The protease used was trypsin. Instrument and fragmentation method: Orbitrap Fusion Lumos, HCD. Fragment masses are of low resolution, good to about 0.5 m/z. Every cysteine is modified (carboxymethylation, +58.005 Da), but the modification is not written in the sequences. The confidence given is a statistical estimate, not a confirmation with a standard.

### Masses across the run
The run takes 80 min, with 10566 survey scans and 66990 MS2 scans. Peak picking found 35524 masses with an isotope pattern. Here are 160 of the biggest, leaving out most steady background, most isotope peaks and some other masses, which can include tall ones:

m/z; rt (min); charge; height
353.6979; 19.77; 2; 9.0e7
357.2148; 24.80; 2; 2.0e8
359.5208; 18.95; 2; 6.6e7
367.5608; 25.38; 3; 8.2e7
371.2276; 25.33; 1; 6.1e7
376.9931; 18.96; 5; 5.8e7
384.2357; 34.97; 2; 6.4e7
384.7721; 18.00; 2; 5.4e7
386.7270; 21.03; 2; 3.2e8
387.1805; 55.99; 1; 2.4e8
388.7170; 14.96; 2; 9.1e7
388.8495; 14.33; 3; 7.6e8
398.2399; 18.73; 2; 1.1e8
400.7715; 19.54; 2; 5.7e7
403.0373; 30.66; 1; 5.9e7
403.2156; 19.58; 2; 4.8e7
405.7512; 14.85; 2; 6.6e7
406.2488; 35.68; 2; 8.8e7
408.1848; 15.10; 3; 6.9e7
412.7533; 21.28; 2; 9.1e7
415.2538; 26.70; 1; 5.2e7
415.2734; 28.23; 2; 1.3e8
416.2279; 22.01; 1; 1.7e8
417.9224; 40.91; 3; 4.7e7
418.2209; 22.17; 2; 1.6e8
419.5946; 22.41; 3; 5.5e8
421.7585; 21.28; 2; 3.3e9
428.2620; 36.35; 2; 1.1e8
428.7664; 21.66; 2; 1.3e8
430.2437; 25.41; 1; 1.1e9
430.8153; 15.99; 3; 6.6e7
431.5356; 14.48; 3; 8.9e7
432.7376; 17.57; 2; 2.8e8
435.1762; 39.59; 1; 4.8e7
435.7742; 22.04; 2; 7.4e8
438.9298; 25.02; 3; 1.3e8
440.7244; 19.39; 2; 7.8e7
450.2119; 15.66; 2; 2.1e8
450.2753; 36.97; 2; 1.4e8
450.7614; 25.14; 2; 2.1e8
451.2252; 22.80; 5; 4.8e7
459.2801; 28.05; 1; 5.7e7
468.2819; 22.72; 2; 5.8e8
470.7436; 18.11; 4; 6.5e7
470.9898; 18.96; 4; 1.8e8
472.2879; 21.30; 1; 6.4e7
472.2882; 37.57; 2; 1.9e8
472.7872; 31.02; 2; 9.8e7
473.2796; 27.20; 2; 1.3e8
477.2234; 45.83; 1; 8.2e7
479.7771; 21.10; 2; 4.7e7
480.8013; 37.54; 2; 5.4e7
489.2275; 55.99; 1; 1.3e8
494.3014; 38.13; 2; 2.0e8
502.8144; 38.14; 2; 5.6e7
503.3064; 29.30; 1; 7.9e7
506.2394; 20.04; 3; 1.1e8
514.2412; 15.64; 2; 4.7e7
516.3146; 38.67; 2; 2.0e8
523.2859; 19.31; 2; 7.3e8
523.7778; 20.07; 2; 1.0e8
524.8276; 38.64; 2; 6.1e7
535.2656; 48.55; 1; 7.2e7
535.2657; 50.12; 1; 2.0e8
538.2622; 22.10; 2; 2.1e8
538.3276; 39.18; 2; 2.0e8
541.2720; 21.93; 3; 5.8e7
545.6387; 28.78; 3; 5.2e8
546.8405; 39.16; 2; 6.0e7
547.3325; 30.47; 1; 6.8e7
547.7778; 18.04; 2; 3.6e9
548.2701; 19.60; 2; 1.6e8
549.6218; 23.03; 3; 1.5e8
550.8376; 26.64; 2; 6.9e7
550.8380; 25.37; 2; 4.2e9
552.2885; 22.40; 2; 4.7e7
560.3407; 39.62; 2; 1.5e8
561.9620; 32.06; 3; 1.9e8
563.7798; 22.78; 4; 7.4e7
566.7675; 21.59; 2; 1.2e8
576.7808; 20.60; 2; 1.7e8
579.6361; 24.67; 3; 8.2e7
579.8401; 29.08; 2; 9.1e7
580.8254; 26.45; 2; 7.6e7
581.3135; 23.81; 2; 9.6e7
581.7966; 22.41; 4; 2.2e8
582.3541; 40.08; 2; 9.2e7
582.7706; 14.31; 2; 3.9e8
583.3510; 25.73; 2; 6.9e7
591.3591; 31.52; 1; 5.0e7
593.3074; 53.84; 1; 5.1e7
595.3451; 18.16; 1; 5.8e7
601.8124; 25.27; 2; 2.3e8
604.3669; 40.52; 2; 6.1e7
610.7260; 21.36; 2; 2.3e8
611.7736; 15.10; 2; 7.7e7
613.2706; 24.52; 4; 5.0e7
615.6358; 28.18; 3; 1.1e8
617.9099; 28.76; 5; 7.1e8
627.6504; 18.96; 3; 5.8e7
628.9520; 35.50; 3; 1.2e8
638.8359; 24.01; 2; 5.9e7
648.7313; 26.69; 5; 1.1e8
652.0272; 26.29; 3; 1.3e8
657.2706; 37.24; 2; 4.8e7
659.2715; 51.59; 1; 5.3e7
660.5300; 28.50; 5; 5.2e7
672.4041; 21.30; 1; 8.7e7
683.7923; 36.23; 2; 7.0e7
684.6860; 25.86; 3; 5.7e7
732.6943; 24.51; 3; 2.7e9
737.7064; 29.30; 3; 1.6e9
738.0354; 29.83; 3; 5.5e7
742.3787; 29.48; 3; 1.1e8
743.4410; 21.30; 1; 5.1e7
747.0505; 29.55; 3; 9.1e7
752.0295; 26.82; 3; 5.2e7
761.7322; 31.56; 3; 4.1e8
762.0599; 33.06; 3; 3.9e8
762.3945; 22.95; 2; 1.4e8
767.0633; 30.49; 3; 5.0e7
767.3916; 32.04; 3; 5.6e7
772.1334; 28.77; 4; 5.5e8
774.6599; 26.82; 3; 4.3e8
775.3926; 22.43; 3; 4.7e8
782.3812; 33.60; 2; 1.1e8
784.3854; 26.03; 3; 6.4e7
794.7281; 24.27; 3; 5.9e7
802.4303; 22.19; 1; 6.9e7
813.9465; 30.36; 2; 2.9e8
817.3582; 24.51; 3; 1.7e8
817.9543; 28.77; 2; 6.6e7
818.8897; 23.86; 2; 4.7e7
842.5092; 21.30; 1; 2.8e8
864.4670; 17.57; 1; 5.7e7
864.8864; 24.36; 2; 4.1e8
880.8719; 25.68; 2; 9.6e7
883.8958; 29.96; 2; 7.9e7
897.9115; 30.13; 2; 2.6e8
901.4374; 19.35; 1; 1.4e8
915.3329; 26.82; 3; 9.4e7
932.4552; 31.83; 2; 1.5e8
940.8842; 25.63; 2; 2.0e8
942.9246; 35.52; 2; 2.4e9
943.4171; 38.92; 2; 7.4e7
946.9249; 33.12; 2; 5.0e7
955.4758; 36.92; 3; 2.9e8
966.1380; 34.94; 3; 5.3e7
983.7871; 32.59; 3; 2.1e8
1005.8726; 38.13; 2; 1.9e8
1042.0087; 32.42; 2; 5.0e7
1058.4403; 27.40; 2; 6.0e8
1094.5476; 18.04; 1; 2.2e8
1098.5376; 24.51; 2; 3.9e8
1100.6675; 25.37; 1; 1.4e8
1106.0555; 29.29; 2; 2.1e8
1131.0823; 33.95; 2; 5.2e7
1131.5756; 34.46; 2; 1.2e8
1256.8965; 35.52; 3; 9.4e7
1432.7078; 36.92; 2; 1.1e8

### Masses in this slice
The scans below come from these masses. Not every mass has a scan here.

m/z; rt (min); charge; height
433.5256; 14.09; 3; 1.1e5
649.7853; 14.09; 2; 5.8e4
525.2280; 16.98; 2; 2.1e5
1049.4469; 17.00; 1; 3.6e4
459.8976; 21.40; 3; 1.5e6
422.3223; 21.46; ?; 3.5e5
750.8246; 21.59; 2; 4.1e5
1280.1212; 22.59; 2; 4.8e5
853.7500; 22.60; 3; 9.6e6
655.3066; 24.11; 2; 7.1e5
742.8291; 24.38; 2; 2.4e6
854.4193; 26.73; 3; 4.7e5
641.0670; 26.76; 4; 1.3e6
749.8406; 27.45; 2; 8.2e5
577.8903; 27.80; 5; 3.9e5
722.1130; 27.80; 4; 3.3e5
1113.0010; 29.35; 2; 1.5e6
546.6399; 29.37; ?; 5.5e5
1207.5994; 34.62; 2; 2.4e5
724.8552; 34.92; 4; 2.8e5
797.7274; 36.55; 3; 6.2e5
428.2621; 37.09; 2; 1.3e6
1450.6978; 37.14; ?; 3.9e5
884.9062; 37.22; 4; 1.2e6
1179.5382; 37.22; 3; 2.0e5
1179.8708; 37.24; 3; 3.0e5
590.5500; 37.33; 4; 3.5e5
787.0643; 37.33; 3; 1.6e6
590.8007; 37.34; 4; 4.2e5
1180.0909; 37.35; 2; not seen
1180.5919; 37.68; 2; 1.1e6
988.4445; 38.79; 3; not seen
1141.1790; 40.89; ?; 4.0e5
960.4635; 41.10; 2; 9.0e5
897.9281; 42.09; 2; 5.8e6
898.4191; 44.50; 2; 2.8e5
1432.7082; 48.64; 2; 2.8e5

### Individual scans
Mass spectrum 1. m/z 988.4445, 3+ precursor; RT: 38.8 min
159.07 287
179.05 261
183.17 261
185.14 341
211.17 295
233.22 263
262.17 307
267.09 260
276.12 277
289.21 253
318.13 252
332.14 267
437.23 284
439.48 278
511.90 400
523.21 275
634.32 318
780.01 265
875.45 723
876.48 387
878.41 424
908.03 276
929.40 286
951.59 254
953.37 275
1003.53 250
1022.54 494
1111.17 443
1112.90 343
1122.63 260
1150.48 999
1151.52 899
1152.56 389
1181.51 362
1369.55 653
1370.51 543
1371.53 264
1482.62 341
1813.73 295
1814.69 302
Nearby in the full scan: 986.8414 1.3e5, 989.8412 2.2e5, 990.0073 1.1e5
Assignments:
267.09 y2
634.32 y5
318.13 y5(2+)
1181.51 y10
1369.55 y12
1482.62 y13
1813.73 y16
233.22 b3(2+)
875.45 b7
1022.54 b8
511.90 b8(2+)
1150.48 b9
276.12 a2
437.23 a3
1122.63 a9
876.48 b7+i
1151.52 b9+i
1370.51 y12+i
1814.69 y16+i
Top candidate: FRCPEALFQPSFLGMESCGIHETTF
Match confidence: 90%
Also possible: nothing close

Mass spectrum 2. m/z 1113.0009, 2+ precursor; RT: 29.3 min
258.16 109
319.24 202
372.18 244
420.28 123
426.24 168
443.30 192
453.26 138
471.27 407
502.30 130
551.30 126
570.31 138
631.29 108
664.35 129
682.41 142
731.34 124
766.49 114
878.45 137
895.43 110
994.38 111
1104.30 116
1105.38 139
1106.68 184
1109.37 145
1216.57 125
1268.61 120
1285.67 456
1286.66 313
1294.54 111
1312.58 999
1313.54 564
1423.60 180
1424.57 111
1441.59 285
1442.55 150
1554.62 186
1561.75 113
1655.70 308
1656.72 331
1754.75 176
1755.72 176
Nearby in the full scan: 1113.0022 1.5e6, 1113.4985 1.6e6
Assignments:
319.24 y3
682.41 y6
1312.58 y12
1441.59 y13
1554.62 y14
1655.70 y15
1754.75 y16
372.18 b5
471.27 b6
570.31 b7
664.35 y6-H2O
1294.54 y12-H2O
1423.60 y13-H2O
453.26 b6-H2O
766.49 b9-H2O
895.43 b10-H2O
443.30 a6
1104.30 precursor-H2O(2+)
1313.54 y12+i
1442.55 y13+i
1656.72 y15+i
1755.72 y16+i
Top candidate: GGGEAVVTLEPCEGADTYVN(deam)GK
Match confidence: 85%
Also possible: nothing close

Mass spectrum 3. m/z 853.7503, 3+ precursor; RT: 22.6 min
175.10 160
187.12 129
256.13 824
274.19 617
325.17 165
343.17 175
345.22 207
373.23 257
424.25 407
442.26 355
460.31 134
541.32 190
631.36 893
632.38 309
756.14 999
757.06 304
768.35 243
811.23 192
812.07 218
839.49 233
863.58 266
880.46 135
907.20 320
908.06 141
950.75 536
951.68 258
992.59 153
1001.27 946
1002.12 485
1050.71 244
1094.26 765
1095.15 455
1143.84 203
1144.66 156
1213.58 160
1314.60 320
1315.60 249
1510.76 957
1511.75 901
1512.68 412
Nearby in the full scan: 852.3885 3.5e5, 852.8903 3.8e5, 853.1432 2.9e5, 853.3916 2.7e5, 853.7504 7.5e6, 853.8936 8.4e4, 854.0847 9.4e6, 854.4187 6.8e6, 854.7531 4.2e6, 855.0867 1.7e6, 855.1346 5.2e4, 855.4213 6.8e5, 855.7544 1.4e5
Assignments:
631.36 y6
768.35 y7
839.49 y8
1213.58 y11
1314.60 y12
1510.76 y14
756.14 y14(2+)
863.58 y16(2+)
907.20 y17(2+)
950.75 y18(2+)
1001.27 y19(2+)
1050.71 y20(2+)
1094.26 y21(2+)
1143.84 y22(2+)
175.10 b2
274.19 b3
373.23 b4
187.12 b4(2+)
460.31 b5
256.13 b3-H2O
442.26 b5-H2O
541.32 b6-H2O
345.22 y3-NH3 or a4
632.38 y6+i
1315.60 y12+i
1511.75 y14+i
Top candidate: SSVVSVTSSSQPVTCNVAHPATNTK
Match confidence: 99%
Also possible: nothing close

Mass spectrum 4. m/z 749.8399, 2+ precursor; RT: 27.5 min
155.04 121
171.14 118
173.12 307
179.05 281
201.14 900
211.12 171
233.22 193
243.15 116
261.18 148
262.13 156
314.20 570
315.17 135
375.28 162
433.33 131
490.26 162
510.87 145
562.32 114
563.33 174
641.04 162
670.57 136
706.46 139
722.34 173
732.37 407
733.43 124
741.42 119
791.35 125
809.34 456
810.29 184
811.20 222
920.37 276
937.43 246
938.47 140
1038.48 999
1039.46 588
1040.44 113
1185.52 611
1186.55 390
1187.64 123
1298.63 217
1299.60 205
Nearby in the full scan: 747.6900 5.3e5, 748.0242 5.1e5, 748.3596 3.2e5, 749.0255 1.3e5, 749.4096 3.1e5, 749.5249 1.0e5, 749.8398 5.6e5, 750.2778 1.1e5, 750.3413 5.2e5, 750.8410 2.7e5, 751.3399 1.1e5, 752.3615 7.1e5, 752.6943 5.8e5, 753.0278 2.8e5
Assignments:
262.13 y2
375.28 y3
490.26 y4
722.34 y6
809.34 y7
937.43 y8
1038.48 y9
1185.52 y10
1298.63 y11
201.14 b2
314.20 b3
562.32 b5
938.47 b8
791.35 y7-H2O
510.87 y9-H2O(2+)
641.04 y11-H2O(2+)
173.12 a2
433.33 a4
920.37 b8-H2O or y8-NH3
810.29 y7+i
1039.46 y9+i
1186.55 y10+i
1299.60 y11+i
Top candidate: AELFTQSCADLDK
Match confidence: 99%
Also possible: nothing close

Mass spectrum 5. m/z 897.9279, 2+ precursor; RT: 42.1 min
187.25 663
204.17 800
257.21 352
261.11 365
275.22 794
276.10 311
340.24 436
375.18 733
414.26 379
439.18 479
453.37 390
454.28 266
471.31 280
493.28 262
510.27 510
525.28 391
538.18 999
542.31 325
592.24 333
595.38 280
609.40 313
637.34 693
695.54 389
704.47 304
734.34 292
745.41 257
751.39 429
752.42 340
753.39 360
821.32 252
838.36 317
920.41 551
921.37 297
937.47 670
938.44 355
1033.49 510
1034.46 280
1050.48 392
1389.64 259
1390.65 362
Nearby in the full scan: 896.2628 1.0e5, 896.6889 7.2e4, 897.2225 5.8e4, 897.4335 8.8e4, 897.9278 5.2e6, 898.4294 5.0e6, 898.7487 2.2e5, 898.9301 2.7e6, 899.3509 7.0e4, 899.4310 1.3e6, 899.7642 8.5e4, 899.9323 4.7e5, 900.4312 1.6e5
Assignments:
204.17 y2
275.22 y3
745.41 y7
261.11 b2
375.18 b3
538.18 b4
637.34 b5
751.39 b6
937.47 b7
1050.48 b8
257.21 y3-H2O
471.31 y5-H2O
734.34 b6-NH3
920.41 b7-NH3
1033.49 b8-NH3
1389.64 b11-H2O
1390.65 b11-NH3
510.27 a4
921.37 b7-NH3+i
938.44 b7+i
1034.46 b8-NH3+i
Top candidate: VCNYVNWIQQTIAAN
Match confidence: 99%
Also possible: nothing close

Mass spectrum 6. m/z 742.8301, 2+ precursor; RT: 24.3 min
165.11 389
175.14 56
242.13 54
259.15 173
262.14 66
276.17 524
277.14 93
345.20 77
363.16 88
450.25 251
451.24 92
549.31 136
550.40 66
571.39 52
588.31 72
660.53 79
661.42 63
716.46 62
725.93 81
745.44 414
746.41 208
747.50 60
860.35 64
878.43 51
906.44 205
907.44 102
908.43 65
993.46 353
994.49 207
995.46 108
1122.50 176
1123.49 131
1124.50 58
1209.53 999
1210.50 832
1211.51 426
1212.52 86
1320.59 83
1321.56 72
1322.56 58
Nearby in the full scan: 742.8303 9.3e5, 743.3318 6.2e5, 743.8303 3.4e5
Assignments:
175.14 y1
262.14 y2
450.25 y4
549.31 y5
745.44 y7
906.44 y8
993.46 y9
1122.50 y10
1209.53 y11
276.17 b2
363.16 b3
1320.59 y12-NH3
660.53 y12-H2O(2+)
259.15 b2-NH3
345.20 b3-H2O
451.24 y4+i
550.40 y5+i
746.41 y7+i
907.44 y8+i
994.49 y9+i
1123.49 y10+i
1210.50 y11+i
1321.56 y12-NH3+i
Top candidate: FQSESCPVVGMSR
Match confidence: 99%
Also possible: nothing close

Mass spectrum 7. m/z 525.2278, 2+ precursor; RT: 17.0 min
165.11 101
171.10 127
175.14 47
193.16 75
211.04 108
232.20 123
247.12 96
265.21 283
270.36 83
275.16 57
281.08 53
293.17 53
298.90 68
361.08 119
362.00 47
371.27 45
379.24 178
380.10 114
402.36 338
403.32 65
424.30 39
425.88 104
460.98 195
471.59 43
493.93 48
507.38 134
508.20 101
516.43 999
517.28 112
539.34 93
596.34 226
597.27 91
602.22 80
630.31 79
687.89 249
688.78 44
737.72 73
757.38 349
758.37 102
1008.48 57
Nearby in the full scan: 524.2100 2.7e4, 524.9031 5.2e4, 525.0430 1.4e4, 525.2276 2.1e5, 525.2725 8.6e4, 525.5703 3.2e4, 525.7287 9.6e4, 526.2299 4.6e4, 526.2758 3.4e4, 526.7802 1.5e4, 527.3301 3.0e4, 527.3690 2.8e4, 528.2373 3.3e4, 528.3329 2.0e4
Assignments:
175.14 y1
232.20 y2
402.36 y4
539.34 y5
270.36 y5(2+)
596.34 y6
298.90 y6(2+)
757.38 y7
379.24 y7(2+)
460.98 y8(2+)
293.17 b2
275.16 b2-H2O
630.31 b5-H2O
265.21 a2
516.43 precursor-H2O(2+)
403.32 y4+i
597.27 y6+i
758.37 y7+i
Top candidate: EYCGHGIGR
Match confidence: 99%
Also possible: nothing close

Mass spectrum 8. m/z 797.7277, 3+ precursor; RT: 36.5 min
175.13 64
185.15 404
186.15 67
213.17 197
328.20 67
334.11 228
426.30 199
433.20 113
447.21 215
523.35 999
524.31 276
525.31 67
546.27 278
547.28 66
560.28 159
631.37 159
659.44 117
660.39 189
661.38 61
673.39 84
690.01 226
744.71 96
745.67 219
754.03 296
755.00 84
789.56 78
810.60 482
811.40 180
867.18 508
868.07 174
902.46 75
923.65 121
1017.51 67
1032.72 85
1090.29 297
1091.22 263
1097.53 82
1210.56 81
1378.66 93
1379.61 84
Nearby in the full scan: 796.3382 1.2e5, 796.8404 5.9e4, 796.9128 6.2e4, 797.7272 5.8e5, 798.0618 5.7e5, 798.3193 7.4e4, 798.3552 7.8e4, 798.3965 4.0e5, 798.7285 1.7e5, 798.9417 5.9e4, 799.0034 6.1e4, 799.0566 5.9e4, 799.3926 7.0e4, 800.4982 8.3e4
Assignments:
175.13 y1
426.30 y4
523.35 y5
660.39 y6
789.56 y7
902.46 y8
1017.51 y9
1378.66 y12
690.01 y12(2+)
754.03 y13(2+)
810.60 y14(2+)
867.18 y15(2+)
923.65 y16(2+)
1032.72 y17(2+)
1090.29 y18(2+)
213.17 b2
328.20 b3
546.27 b4
659.44 b5
745.67 b12(2+)
185.15 a2
631.37 a5
524.31 y5+i
547.28 b4+i
661.38 y6+i
1379.61 y12+i
Top candidate: LVDW(diox)IILQCAEDIEHPPPGR
Match confidence: 90%
Also possible: nothing close

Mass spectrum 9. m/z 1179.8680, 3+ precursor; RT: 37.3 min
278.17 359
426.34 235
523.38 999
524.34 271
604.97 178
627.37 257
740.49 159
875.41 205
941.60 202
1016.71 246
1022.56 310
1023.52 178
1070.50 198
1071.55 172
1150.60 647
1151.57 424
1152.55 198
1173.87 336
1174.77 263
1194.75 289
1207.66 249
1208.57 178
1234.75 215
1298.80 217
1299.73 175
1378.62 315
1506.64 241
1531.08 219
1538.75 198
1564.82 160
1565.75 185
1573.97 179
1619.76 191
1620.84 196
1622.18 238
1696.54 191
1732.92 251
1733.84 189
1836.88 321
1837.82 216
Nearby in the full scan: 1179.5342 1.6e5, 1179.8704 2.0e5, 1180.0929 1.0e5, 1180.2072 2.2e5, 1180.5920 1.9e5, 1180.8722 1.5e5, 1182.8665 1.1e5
Against scan 1, the neutral mass is about 574.27 Da heavier. Shared peaks include scan 1's b7, b8 and b9. Moved by the same mass, divided by the ion's charge: scan 1's y5 to 1208.57 (y10 here), y5(2+) to 604.97 (y10(2+) here).
Assignments:
278.17 y2
740.49 y6
1071.55 y9
1208.57 y10
604.97 y10(2+)
1378.62 y12
1194.75 y21(2+)
875.41 b7
1022.56 b8
1150.60 b9
1298.80 b22(2+)
1531.08 b26(2+)
1573.97 b27(2+)
1696.54 b29(2+)
1622.18 b28-NH3(2+) or b28-H2O(2+)
1173.87 precursor-H2O(3+)
1023.52 b8+i
1151.57 b9+i
Top candidate: FRCPEALFQPSFLGMESCGIHETTFN(deam)SIMK
Match confidence: 65%
Also possible: FRCPEALFQ(deam)PSFLGMESCGIHETTFNSIMK [5%]

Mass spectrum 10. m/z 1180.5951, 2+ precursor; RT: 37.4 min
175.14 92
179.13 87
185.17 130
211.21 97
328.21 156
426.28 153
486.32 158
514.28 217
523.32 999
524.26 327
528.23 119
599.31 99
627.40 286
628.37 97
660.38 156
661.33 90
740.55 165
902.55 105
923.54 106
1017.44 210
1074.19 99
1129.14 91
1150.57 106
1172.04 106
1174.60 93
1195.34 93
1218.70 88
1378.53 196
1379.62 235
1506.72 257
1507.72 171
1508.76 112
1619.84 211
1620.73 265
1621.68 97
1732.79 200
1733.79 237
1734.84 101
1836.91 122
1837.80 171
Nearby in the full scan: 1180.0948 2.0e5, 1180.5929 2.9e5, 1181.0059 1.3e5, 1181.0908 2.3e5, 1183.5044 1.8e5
Assignments:
175.14 y1
426.28 y4
523.32 y5
660.38 y6
902.55 y8
1017.44 y9
1378.53 y12
1506.72 y13
1619.84 y14
1732.79 y15
923.54 y16(2+)
1074.19 y18(2+)
328.21 b3
514.28 b4
627.40 b5
740.55 b6
1836.91 b15
185.17 a2
486.32 a4
599.31 a5
524.26 y5+i
628.37 b5+i
1507.72 y13+i
1620.73 y14+i
1733.79 y15+i
1837.80 b15+i
Top candidate: LVDWIILQCAEDIEHPPPGR isolated at M+1
Match confidence: 99%
Also possible: nothing close

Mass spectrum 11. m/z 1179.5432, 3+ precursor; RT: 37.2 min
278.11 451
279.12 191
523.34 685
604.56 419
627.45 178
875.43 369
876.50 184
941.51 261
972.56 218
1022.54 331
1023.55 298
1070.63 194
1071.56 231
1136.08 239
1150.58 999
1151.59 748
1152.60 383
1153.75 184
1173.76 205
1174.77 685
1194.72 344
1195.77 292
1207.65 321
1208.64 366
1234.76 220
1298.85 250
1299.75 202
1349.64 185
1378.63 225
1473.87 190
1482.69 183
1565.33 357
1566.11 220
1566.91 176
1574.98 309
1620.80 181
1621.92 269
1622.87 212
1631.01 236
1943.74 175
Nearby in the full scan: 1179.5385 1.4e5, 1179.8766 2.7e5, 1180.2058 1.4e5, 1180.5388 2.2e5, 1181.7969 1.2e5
Relative to scan 1, this peptide measures about 573.30 Da heavier. Shared peaks include scan 1's b7, b8 and b9. Shifted by that mass, divided by the ion's charge: that scan's y5 to 1207.65 (y10 here), y5(2+) to 604.56 (y10(2+) here).
Assignments:
278.11 y2
941.51 y8
1070.63 y9
1207.65 y10
604.56 y10(2+)
875.43 b7
1022.54 b8
1150.58 b9
1298.85 b22(2+)
1071.56 b18-H2O(2+)
1173.76 precursor-H2O(3+)
876.50 b7+i
1151.59 b9+i
Top candidate: FRCPEALFQPSFLGMESCGIHETTFNSIMK
Match confidence: 60%
Also possible: nothing close

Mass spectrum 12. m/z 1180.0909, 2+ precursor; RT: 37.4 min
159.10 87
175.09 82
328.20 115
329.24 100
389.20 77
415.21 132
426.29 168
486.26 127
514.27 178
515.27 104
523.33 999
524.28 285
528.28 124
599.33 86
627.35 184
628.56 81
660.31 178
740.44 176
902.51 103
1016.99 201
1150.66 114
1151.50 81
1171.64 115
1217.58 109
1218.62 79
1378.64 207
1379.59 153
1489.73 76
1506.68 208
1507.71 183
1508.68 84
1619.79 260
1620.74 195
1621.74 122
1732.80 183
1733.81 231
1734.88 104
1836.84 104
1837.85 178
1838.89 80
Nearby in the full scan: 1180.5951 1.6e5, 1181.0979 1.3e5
Compared with scan 8, the neutral mass is about 31.99 Da lighter. Recurring here: that scan's b3, y1, y4, y5, y6, y8 and y12. Shifted by that mass, divided by the ion's charge: that scan's b4 to 514.27, b5 to 627.35, y17(2+) to 1016.99.
Assignments:
175.09 y1
329.24 y3
426.29 y4
523.33 y5
660.31 y6
902.51 y8
1217.58 y11
1378.64 y12
1506.68 y13
1619.79 y14
1732.80 y15
1016.99 y17(2+)
328.20 b3
514.27 b4
627.35 b5
740.44 b6
1836.84 b15
1489.73 y13-NH3
486.26 a4
599.33 a5
159.10 imm. W
524.28 y5+i
1218.62 y11+i
1379.59 y12+i
1507.71 y13+i
1620.74 y14+i
1733.81 y15+i
Top candidate: LVDWIILQCAEDIEHPPPGR
Match confidence: 99%
Also possible: nothing close

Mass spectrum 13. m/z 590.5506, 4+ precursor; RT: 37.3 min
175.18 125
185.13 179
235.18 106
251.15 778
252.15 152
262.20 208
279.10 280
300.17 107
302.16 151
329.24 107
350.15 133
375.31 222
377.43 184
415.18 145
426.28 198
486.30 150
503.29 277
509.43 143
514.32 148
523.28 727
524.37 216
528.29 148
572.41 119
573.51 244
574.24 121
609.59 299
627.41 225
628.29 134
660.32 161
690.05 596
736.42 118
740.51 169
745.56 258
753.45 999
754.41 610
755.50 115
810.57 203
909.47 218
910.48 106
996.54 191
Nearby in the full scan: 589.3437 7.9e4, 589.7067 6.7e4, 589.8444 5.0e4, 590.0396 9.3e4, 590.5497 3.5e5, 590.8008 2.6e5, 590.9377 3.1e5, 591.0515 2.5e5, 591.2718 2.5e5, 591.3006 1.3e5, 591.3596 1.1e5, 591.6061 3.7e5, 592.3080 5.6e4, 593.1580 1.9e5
The same neutral mass as scan 12, in a different charge state and at about the same time. Recurring here: that scan's b4, b5, b6, y1, y3, y4, y5 and y6.
Assignments:
175.18 y1
329.24 y3
426.28 y4
523.28 y5
262.20 y5(2+)
660.32 y6
509.43 y9(2+)
574.24 y10(2+)
609.59 y11(2+)
690.05 y12(2+)
810.57 y14(2+)
514.32 b4
627.41 b5
740.51 b6
185.13 a2
300.17 a3
486.30 a4
524.37 y5+i
Top candidate: LVDWIILQCAEDIEHPPPGR
Match confidence: 99%
Also possible: nothing close

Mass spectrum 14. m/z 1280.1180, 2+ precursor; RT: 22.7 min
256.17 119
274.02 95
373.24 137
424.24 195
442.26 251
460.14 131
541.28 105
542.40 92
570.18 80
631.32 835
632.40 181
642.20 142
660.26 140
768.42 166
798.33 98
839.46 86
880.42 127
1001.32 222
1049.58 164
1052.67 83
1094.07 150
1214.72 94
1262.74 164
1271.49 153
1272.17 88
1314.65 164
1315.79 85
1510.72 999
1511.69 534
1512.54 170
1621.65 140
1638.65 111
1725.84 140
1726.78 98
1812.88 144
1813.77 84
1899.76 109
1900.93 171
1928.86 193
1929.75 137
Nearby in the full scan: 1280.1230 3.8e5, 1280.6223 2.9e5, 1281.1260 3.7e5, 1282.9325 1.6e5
The same neutral mass as scan 3, at another charge and at about the same time. Recurring here: scan 3's b5, y6, y7, y8, y12, y14, y19(2+) and y21(2+).
Assignments:
631.32 y6
768.42 y7
839.46 y8
1052.67 y10
1314.65 y12
1510.72 y14
1638.65 y15
1725.84 y16
1812.88 y17
1899.76 y18
1001.32 y19(2+)
1094.07 y21(2+)
274.02 b3
373.24 b4
460.14 b5
660.26 b7
1049.58 b11
1621.65 b16
1928.86 b19
256.17 b3-H2O
442.26 b5-H2O
541.28 b6-H2O
642.20 b7-H2O
1900.93 a19
1315.79 y12+i
1511.69 y14+i
1726.78 y16+i
1813.77 y17+i
1929.75 b19+i
Top candidate: SSVVSVTSSSQPVTCNVAHPATNTK
Match confidence: 99%
Also possible: nothing close

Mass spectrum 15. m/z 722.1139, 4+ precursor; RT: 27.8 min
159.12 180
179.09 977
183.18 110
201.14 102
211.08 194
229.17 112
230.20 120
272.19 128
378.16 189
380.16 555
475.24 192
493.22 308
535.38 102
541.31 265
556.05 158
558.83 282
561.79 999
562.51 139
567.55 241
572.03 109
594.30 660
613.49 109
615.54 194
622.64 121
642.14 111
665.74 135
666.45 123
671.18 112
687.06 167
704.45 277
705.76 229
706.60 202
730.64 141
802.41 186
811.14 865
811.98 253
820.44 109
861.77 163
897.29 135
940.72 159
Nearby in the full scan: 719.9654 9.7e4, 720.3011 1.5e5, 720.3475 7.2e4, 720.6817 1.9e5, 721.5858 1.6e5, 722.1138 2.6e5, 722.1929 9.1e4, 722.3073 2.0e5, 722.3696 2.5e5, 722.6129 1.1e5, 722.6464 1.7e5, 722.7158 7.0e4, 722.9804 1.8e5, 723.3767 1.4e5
Assignments:
272.19 y2
613.49 y11(2+)
705.76 y13(2+)
811.14 y15(2+)
861.77 y16(2+)
897.29 y17(2+)
940.72 y18(2+)
820.44 b8
541.31 y9(2+) or y15(3+)
159.12 imm. W
Top candidate: PAGVFYQGWSATPIANGSLGHDIHHPR
Match confidence: 90%
Also possible: nothing close

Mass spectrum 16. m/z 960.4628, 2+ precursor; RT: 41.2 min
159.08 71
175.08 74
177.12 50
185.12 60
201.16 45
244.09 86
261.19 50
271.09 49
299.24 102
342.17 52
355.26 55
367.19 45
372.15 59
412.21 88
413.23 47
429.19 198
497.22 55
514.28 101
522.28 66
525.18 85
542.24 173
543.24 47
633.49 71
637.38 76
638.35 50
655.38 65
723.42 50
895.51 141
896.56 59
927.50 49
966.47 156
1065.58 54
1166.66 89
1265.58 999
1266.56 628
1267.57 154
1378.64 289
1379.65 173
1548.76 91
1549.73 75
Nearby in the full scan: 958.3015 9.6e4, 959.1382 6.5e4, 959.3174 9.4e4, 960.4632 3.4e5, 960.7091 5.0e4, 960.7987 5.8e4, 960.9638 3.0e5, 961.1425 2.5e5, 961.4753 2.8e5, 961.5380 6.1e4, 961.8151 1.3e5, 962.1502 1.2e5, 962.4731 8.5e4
Assignments:
175.08 y1
522.28 y4
927.50 y7
1265.58 y10
633.49 y10(2+)
1378.64 y11
1548.76 y13
244.09 b2
372.15 b3
429.19 b4
542.24 b5
655.38 b6
355.26 b3-NH3
412.21 b4-NH3
525.18 b5-NH3
514.28 a5
543.24 b5+i
1266.56 y10+i
1379.65 y11+i
1549.73 y13+i
Top candidate: DQQGIIPQLCEDLFSR
Match confidence: 99%
Also possible: nothing close

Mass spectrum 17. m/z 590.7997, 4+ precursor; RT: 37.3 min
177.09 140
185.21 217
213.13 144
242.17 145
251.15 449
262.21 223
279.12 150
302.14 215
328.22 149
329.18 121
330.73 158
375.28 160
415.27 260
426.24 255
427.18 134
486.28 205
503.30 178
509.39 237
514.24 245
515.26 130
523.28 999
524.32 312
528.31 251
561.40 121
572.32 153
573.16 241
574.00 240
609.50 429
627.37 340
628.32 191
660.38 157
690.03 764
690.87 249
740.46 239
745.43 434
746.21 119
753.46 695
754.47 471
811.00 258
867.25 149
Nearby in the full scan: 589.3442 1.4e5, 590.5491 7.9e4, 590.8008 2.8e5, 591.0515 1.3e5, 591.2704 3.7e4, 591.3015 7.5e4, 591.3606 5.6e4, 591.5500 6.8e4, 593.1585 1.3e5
Assignments:
329.18 y3
426.24 y4
523.28 y5
262.21 y5(2+)
660.38 y6
330.73 y6(2+)
509.39 y9(2+)
609.50 y11(2+)
690.03 y12(2+)
867.25 y15(2+)
213.13 b2
328.22 b3
514.24 b4
627.37 b5
740.46 b6
185.21 a2
486.28 a4
524.32 y5+i
Top candidate: LVDWIILQCAEDIEHPPPGR isolated at M+1
Match confidence: 95%
Also possible: LVDWIILQ(deam)CAEDIEHPPPGR [5%]

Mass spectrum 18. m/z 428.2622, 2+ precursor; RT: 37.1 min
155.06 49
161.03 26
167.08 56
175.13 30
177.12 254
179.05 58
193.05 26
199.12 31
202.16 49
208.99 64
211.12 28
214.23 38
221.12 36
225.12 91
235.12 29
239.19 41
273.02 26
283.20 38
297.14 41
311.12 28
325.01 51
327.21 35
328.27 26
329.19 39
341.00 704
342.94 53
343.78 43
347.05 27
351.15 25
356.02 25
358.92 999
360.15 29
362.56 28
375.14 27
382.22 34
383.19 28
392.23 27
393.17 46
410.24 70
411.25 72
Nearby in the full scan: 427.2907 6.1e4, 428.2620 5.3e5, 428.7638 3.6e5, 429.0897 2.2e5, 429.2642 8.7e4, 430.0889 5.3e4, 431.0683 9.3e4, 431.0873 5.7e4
Assignments:
358.92 y3
341.00 b4
Top candidate: LGVARPSR
Match confidence: 60%
Also possible: nothing close

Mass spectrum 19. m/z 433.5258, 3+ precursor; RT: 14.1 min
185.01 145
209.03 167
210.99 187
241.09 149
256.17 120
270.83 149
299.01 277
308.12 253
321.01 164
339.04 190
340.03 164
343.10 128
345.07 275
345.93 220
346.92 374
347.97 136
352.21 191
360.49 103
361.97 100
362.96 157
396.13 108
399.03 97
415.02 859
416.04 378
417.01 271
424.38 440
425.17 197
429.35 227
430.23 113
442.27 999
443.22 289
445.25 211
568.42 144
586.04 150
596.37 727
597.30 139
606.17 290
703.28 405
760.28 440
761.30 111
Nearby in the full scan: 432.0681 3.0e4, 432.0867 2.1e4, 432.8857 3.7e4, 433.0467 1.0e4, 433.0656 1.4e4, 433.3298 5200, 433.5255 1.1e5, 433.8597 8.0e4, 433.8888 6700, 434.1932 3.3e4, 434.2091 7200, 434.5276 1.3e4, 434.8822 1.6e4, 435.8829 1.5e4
Assignments:
308.12 y2
445.25 y3
606.17 y4
703.28 y5
352.21 y5(2+)
760.28 y6
429.35 y7(2+)
442.27 b4
596.37 b6
299.01 b6(2+)
346.92 b7(2+)
443.22 b4+i
597.30 b6+i
761.30 y6+i
Top candidate: TRPSPGPCHCK
Match confidence: 99%
Also possible: nothing close

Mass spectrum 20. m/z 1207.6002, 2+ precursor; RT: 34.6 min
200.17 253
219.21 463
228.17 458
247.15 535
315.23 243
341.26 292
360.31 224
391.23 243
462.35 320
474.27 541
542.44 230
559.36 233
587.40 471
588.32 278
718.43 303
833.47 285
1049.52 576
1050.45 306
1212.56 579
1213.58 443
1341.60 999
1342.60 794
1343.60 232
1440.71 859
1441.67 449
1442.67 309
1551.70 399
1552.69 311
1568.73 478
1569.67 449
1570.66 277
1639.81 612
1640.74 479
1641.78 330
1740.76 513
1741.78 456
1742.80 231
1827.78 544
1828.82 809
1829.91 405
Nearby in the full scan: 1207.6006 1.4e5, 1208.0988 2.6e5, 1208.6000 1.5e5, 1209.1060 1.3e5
Assignments:
391.23 y3
462.35 y4
718.43 y6
833.47 y7
1049.52 y9
1212.56 y10
1341.60 y11
1440.71 y12
1568.73 y13
1639.81 y14
1740.76 y15
1827.78 y16
247.15 b2
360.31 b3
474.27 b4
587.40 b5
219.21 a2
559.36 a5
1050.45 y9+i
1213.58 y10+i
1342.60 y11+i
1441.67 y12+i
1569.67 y13+i
1640.74 y14+i
1741.78 y15+i
Top candidate: FVLNLSTAQVEYSEDQQAMLK
Match confidence: 99%
Also possible: nothing close

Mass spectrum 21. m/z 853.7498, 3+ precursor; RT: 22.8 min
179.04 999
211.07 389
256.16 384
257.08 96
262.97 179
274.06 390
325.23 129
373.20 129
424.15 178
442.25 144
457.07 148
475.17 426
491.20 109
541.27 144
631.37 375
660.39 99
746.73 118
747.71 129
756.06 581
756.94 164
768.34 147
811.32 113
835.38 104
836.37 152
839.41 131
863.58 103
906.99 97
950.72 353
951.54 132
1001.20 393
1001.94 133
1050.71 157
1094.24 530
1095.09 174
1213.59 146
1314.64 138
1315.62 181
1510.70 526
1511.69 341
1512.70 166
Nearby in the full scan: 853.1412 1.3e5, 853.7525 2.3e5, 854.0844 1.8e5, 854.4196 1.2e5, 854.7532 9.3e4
The same precursor as scan 3 and at about the same time. Shared peaks include that scan's y14, y14(2+), y16(2+), y17(2+), y18(2+), y19(2+), y20(2+) and y21(2+).
Assignments:
631.37 y6
768.34 y7
839.41 y8
1213.59 y11
1314.64 y12
1510.70 y14
756.06 y14(2+)
863.58 y16(2+)
906.99 y17(2+)
950.72 y18(2+)
1001.20 y19(2+)
1050.71 y20(2+)
1094.24 y21(2+)
274.06 b3
373.20 b4
660.39 b7
256.16 b3-H2O
442.25 b5-H2O
1511.69 y14+i
Top candidate: SSVVSVTSSSQPVTCNVAHPATNTK
Match confidence: 99%
Also possible: nothing close

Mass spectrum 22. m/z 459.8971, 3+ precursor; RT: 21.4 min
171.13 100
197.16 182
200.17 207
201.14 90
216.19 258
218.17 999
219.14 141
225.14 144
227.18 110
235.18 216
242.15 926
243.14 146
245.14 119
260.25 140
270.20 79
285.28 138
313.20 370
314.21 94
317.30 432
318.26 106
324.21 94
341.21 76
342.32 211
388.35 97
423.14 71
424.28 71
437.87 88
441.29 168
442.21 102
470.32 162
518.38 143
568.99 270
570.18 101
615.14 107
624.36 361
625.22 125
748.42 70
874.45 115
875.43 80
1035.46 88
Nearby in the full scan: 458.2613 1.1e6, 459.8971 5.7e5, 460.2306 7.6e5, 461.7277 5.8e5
Assignments:
260.25 y2
470.32 y4
200.17 y5(3+)
874.45 y7
437.87 y7(2+)
1035.46 y8
518.38 y8(2+)
568.99 y9(2+)
242.15 b2
225.14 b2-NH3
324.21 b5-H2O(2+)
875.43 y7+i
Top candidate: LQTCCDKPLLK
Match confidence: 99%
Also possible: nothing close

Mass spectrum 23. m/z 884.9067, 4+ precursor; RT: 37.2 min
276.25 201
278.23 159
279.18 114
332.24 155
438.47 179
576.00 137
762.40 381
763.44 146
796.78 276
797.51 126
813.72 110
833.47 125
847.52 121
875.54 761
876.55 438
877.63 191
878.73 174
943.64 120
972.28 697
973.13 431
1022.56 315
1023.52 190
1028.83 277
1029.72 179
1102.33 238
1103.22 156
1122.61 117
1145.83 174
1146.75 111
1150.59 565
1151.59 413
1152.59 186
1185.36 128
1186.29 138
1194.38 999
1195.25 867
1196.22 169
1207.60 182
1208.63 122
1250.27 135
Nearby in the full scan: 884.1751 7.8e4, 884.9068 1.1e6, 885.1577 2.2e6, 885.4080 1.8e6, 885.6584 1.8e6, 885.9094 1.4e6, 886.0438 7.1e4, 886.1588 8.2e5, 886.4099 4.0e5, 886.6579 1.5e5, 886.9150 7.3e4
Against scan 1, this peptide measures about 573.29 Da heavier. Shared peaks include scan 1's b7, b8 and b9. Moved by the same mass: scan 1's y5 to 1207.60 (y10 here).
Assignments:
278.23 y2
1207.60 y10
813.72 y14(2+)
943.64 y16(2+)
972.28 y17(2+)
1028.83 y18(2+)
1102.33 y19(2+)
1145.83 y20(2+)
1194.38 y21(2+)
796.78 y21(3+)
762.40 b6
875.54 b7
438.47 b7(2+)
1022.56 b8
1150.59 b9
576.00 b9(2+)
276.25 a2
847.52 a7
1122.61 a9
763.44 b6+i
876.55 b7+i
1023.52 b8+i
1151.59 b9+i
1208.63 y10+i
Top candidate: FRCPEALFQPSFLGMESCGIHETTFNSIMK
Match confidence: 90%
Also possible: nothing close

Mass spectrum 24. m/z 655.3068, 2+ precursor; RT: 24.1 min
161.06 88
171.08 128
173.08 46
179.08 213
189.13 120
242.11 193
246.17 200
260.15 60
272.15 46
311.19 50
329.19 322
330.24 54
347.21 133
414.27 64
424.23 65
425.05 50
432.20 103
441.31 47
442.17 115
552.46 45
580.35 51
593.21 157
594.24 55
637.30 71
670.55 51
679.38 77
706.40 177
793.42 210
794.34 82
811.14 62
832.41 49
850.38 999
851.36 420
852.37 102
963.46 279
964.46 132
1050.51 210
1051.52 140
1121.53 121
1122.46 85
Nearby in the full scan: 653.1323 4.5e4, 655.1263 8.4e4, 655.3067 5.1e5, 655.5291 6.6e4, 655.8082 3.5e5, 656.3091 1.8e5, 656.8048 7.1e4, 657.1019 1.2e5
Assignments:
246.17 y2
432.20 y4
593.21 y5
706.40 y6
793.42 y7
850.38 y8
963.46 y9
1050.51 y10
1121.53 y11
189.13 b2
260.15 b3
347.21 b4
414.27 y4-H2O
832.41 y8-H2O
552.46 y11-H2O(2+)
171.08 b2-H2O
242.11 b3-H2O
329.19 b4-H2O
442.17 b5-H2O
161.06 a2
594.24 y5+i
794.34 y7+i
851.36 y8+i
964.46 y9+i
1051.52 y10+i
1122.46 y11+i
Top candidate: TSASIGSLCADAR
Match confidence: 99%
Also possible: nothing close

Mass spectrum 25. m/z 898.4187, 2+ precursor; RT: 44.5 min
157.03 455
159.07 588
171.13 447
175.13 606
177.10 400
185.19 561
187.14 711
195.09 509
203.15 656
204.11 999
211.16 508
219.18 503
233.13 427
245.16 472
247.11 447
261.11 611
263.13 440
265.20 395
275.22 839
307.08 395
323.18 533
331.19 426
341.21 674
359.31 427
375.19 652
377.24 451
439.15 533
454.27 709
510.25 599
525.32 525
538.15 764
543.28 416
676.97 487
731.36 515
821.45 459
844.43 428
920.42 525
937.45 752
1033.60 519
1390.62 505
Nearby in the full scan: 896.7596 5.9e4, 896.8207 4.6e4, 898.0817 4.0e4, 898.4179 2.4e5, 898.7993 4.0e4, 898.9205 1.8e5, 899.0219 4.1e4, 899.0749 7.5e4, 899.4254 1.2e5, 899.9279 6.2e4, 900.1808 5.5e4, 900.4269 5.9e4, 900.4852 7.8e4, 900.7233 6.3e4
Assignments:
204.11 y2
275.22 y3
261.11 b2
375.19 b3
538.15 b4
937.45 b7
1390.62 b11-H2O
233.13 a2
510.25 a4
159.07 imm. W
Top candidate: VCNYVNWIQQ(deam)TIAAN
Match confidence: 30%
Also possible: VCNYVNWIQ(deam)QTIAAN [20%]

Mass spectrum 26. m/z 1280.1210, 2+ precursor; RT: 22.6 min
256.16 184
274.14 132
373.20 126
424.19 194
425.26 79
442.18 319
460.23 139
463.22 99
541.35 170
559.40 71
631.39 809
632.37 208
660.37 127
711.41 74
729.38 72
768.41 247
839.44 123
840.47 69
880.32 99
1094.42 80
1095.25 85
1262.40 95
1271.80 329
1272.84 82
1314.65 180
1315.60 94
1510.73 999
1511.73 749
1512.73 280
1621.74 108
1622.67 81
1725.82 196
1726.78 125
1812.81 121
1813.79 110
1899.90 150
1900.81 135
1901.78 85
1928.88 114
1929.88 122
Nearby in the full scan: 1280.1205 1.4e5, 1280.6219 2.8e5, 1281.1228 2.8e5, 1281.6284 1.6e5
Same neutral mass as scan 21, at another charge and at about the same time. The peaks in common include scan 21's b4, b7, y6, y7, y8, y12, y14 and y21(2+).
Assignments:
463.22 y4
631.39 y6
768.41 y7
839.44 y8
1314.65 y12
1510.73 y14
1725.82 y16
1812.81 y17
1899.90 y18
1094.42 y21(2+)
274.14 b3
373.20 b4
460.23 b5
559.40 b6
660.37 b7
1621.74 b16
1928.88 b19
256.16 b3-H2O
442.18 b5-H2O
541.35 b6-H2O
729.38 b8-H2O
840.47 y8+i
1315.60 y12+i
1511.73 y14+i
1622.67 b16+i
1726.78 y16+i
1813.79 y17+i
1900.81 y18+i
1929.88 b19+i
Top candidate: SSVVSVTSSSQPVTCNVAHPATNTK
Match confidence: 99%
Also possible: nothing close

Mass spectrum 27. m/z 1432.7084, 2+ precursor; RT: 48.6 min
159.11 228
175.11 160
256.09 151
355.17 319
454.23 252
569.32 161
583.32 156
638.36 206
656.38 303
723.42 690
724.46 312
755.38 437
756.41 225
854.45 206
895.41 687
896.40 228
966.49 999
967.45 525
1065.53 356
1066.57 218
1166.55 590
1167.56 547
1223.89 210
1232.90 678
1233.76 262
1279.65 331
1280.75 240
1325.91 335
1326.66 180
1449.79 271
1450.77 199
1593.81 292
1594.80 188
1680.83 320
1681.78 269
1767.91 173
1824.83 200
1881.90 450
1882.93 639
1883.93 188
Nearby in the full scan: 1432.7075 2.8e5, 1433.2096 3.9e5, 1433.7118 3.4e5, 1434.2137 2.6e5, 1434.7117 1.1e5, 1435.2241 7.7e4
Assignments:
175.11 y1
723.42 y6
895.41 y8
966.49 y9
1065.53 y10
1166.55 y11
1279.65 y12
1449.79 y14
1593.81 y16
1680.83 y17
1767.91 y18
1824.83 y19
1881.90 y20
1232.90 y26(2+)
1325.91 y27(2+)
656.38 b6
755.38 b7
854.45 b8
1223.89 y26-H2O(2+)
638.36 b6-H2O
159.11 imm. W
724.46 y6+i
756.41 b7+i
896.40 y8+i
967.45 y9+i
1066.57 y10+i
1167.56 y11+i
1280.75 y12+i
1450.77 y14+i
1594.80 y16+i
1681.78 y17+i
1882.93 y20+i
Top candidate: VDWPSAVVEGGSSGSGLLTVAGDGSYQLR
Match confidence: 99%
Also possible: nothing close

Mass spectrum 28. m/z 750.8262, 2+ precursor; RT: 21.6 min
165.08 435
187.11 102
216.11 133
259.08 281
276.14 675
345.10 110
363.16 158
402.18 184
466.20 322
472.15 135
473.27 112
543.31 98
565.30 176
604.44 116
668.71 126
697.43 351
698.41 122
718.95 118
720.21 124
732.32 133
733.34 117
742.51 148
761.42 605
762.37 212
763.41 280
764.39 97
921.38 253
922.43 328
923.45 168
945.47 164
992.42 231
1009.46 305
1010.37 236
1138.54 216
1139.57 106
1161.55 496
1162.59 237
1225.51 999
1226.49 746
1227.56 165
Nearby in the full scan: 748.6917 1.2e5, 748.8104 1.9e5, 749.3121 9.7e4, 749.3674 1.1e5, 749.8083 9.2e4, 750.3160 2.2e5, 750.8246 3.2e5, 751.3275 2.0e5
Against scan 6, this peptide measures about 15.99 Da heavier. The peaks in common include that scan's b2 and b3. Moved by the same mass: that scan's y4 to 466.20, y5 to 565.30, y7 to 761.42, y8 to 922.43, y9 to 1009.46.
Assignments:
466.20 y4
565.30 y5
761.42 y7
922.43 y8
1009.46 y9
1138.54 y10
1225.51 y11
276.14 b2
363.16 b3
992.42 y9-NH3
604.44 y11-H2O(2+)
259.08 b2-NH3
345.10 b3-H2O
762.37 y7+i
923.45 y8+i
1010.37 y9+i
1139.57 y10+i
1226.49 y11+i
Top candidate: FQSESCPVVGM(ox)SR
Match confidence: 99%
Also possible: nothing close

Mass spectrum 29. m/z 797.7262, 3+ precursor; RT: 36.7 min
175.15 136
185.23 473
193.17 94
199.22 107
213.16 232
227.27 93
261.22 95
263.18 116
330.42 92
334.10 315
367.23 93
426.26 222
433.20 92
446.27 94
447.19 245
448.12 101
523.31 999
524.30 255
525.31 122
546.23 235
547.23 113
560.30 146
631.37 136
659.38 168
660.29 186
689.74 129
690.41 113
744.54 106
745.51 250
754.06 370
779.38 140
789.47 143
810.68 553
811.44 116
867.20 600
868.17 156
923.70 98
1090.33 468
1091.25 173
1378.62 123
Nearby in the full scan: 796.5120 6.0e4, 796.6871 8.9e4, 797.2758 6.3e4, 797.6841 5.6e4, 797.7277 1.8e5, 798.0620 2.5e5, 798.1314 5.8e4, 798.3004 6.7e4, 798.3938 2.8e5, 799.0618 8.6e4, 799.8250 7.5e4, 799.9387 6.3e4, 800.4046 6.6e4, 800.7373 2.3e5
Same precursor as scan 8 and at about the same time. Recurring here: scan 8's y7, y12, y12(2+), y13(2+), y14(2+), y15(2+), y16(2+) and y18(2+).
Assignments:
175.15 y1
426.26 y4
523.31 y5
660.29 y6
789.47 y7
1378.62 y12
689.74 y12(2+)
754.06 y13(2+)
810.68 y14(2+)
867.20 y15(2+)
923.70 y16(2+)
1090.33 y18(2+)
213.16 b2
546.23 b4
659.38 b5
745.51 b12(2+)
185.23 a2
631.37 a5
524.30 y5+i
547.23 b4+i
Top candidate: LVDW(diox)IILQCAEDIEHPPPGR
Match confidence: 90%
Also possible: nothing close

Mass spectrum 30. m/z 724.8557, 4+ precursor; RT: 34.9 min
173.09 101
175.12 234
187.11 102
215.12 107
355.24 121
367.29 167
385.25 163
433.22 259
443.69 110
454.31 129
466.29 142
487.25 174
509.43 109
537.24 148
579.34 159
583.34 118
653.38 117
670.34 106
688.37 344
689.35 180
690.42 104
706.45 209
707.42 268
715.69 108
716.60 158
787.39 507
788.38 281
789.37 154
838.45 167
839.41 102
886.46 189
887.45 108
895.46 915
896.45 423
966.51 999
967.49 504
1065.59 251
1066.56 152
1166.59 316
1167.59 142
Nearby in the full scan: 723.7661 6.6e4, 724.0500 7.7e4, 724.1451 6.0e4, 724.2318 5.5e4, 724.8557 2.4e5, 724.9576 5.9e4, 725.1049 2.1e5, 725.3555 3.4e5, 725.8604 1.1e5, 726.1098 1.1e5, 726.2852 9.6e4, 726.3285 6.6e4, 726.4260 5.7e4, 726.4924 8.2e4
Assignments:
175.12 y1
579.34 y4
838.45 y7
895.46 y8
966.51 y9
1065.59 y10
1166.59 y11
215.12 b2
433.22 b3
688.37 b6
787.39 b7
886.46 b8
706.45 y6-NH3
716.60 y14-H2O(2+)
670.34 b6-H2O
187.11 a2
689.35 b6+i
788.38 b7+i
839.41 y7+i
887.45 b8+i
896.45 y8+i
967.49 y9+i
1066.56 y10+i
1167.59 y11+i
Top candidate: VDW(diox)PSAVVEGGSSGSGLLTVAGDGSYQLR
Match confidence: 40%
Also possible: nothing close

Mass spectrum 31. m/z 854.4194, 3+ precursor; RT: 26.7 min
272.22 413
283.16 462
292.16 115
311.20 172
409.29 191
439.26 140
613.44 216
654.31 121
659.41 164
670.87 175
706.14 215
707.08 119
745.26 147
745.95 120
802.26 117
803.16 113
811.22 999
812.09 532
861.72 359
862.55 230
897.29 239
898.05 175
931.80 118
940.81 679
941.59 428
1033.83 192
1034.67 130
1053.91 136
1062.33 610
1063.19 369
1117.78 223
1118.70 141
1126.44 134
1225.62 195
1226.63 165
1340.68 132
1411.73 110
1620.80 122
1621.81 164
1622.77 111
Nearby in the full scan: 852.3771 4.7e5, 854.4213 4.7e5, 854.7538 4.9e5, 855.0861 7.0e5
Compared with scan 15, this peptide measures about 324.19 Da lighter. The peaks in common include scan 15's y2, y11(2+), y13(2+), y15(2+), y16(2+), y17(2+) and y18(2+).
Assignments:
272.22 y2
409.29 y3
659.41 y5
1225.62 y11
613.44 y11(2+)
706.14 y13(2+)
1620.80 y15
811.22 y15(2+)
861.72 y16(2+)
897.29 y17(2+)
940.81 y18(2+)
1033.83 y19(2+)
1062.33 y20(2+)
1126.44 y21(2+)
311.20 b2
439.26 b3
283.16 a2
654.31 a5
1226.63 y11+i
Top candidate: FYQGWSATPIANGSLGHDIHHPR
Match confidence: 99%
Also possible: nothing close

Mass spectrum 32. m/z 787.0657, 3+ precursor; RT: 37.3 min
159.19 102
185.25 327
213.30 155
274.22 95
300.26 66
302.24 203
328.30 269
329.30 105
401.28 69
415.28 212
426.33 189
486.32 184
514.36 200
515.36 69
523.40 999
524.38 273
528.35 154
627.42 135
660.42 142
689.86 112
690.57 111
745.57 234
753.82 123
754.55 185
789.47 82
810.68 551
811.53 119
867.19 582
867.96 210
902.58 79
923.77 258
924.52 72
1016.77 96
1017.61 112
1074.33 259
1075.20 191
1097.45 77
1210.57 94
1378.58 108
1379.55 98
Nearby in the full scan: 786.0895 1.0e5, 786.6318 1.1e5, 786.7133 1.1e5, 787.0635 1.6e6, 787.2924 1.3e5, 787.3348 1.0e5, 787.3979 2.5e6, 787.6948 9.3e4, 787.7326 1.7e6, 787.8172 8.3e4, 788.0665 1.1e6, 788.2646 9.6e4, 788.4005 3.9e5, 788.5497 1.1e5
Same neutral mass as scan 13, at another charge and at about the same time. Shared peaks include scan 13's b4, b5, y3, y4, y5, y6, y12(2+) and y14(2+).
Assignments:
329.30 y3
426.33 y4
523.40 y5
660.42 y6
789.47 y7
902.58 y8
1017.61 y9
1378.58 y12
689.86 y12(2+)
753.82 y13(2+)
810.68 y14(2+)
867.19 y15(2+)
923.77 y16(2+)
1016.77 y17(2+)
1074.33 y18(2+)
213.30 b2
328.30 b3
514.36 b4
627.42 b5
185.25 a2
300.26 a3
486.32 a4
159.19 imm. W
515.36 b4+i
524.38 y5+i
1379.55 y12+i
Top candidate: LVDWIILQCAEDIEHPPPGR
Match confidence: 99%
Also possible: nothing close

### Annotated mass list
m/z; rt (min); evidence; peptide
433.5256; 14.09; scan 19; TRPSPGPCHCK
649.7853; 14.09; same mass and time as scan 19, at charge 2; TRPSPGPCHCK
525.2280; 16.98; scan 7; EYCGHGIGR
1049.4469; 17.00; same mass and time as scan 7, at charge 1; EYCGHGIGR
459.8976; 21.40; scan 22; LQTCCDKPLLK
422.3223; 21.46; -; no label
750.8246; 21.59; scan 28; FQSESCPVVGM(ox)SR
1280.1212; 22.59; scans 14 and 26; SSVVSVTSSSQPVTCNVAHPATNTK
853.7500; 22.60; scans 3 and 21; SSVVSVTSSSQPVTCNVAHPATNTK
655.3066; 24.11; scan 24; TSASIGSLCADAR
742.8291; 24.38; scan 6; FQSESCPVVGMSR
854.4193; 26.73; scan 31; FYQGWSATPIANGSLGHDIHHPR
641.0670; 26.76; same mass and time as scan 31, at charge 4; FYQGWSATPIANGSLGHDIHHPR
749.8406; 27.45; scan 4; AELFTQSCADLDK
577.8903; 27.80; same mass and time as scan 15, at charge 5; PAGVFYQGWSATPIANGSLGHDIHHPR
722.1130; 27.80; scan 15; PAGVFYQGWSATPIANGSLGHDIHHPR
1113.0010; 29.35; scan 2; GGGEAVVTLEPCEGADTYVN(deam)GK
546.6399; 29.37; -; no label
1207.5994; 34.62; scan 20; FVLNLSTAQVEYSEDQQAMLK
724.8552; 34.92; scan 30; VDW(diox)PSAVVEGGSSGSGLLTVAGDGSYQLR (only a guess)
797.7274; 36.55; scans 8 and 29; LVDW(diox)IILQCAEDIEHPPPGR
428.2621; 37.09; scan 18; LGVARPSR (uncertain)
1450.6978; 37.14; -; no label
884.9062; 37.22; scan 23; FRCPEALFQPSFLGMESCGIHETTFNSIMK
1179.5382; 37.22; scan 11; FRCPEALFQPSFLGMESCGIHETTFNSIMK (uncertain)
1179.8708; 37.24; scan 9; FRCPEALFQPSFLGMESCGIHETTFN(deam)SIMK (uncertain)
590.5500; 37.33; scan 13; LVDWIILQCAEDIEHPPPGR
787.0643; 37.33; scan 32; LVDWIILQCAEDIEHPPPGR
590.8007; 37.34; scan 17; LVDWIILQCAEDIEHPPPGR isolated at M+1
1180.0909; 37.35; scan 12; LVDWIILQCAEDIEHPPPGR
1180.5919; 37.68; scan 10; LVDWIILQCAEDIEHPPPGR isolated at M+1
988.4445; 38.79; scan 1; FRCPEALFQPSFLGMESCGIHETTF
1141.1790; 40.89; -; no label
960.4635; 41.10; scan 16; DQQGIIPQLCEDLFSR
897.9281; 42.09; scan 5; VCNYVNWIQQTIAAN
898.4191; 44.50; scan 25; VCNYVNWIQQ(deam)TIAAN (only a guess)
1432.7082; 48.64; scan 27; VDWPSAVVEGGSSGSGLLTVAGDGSYQLR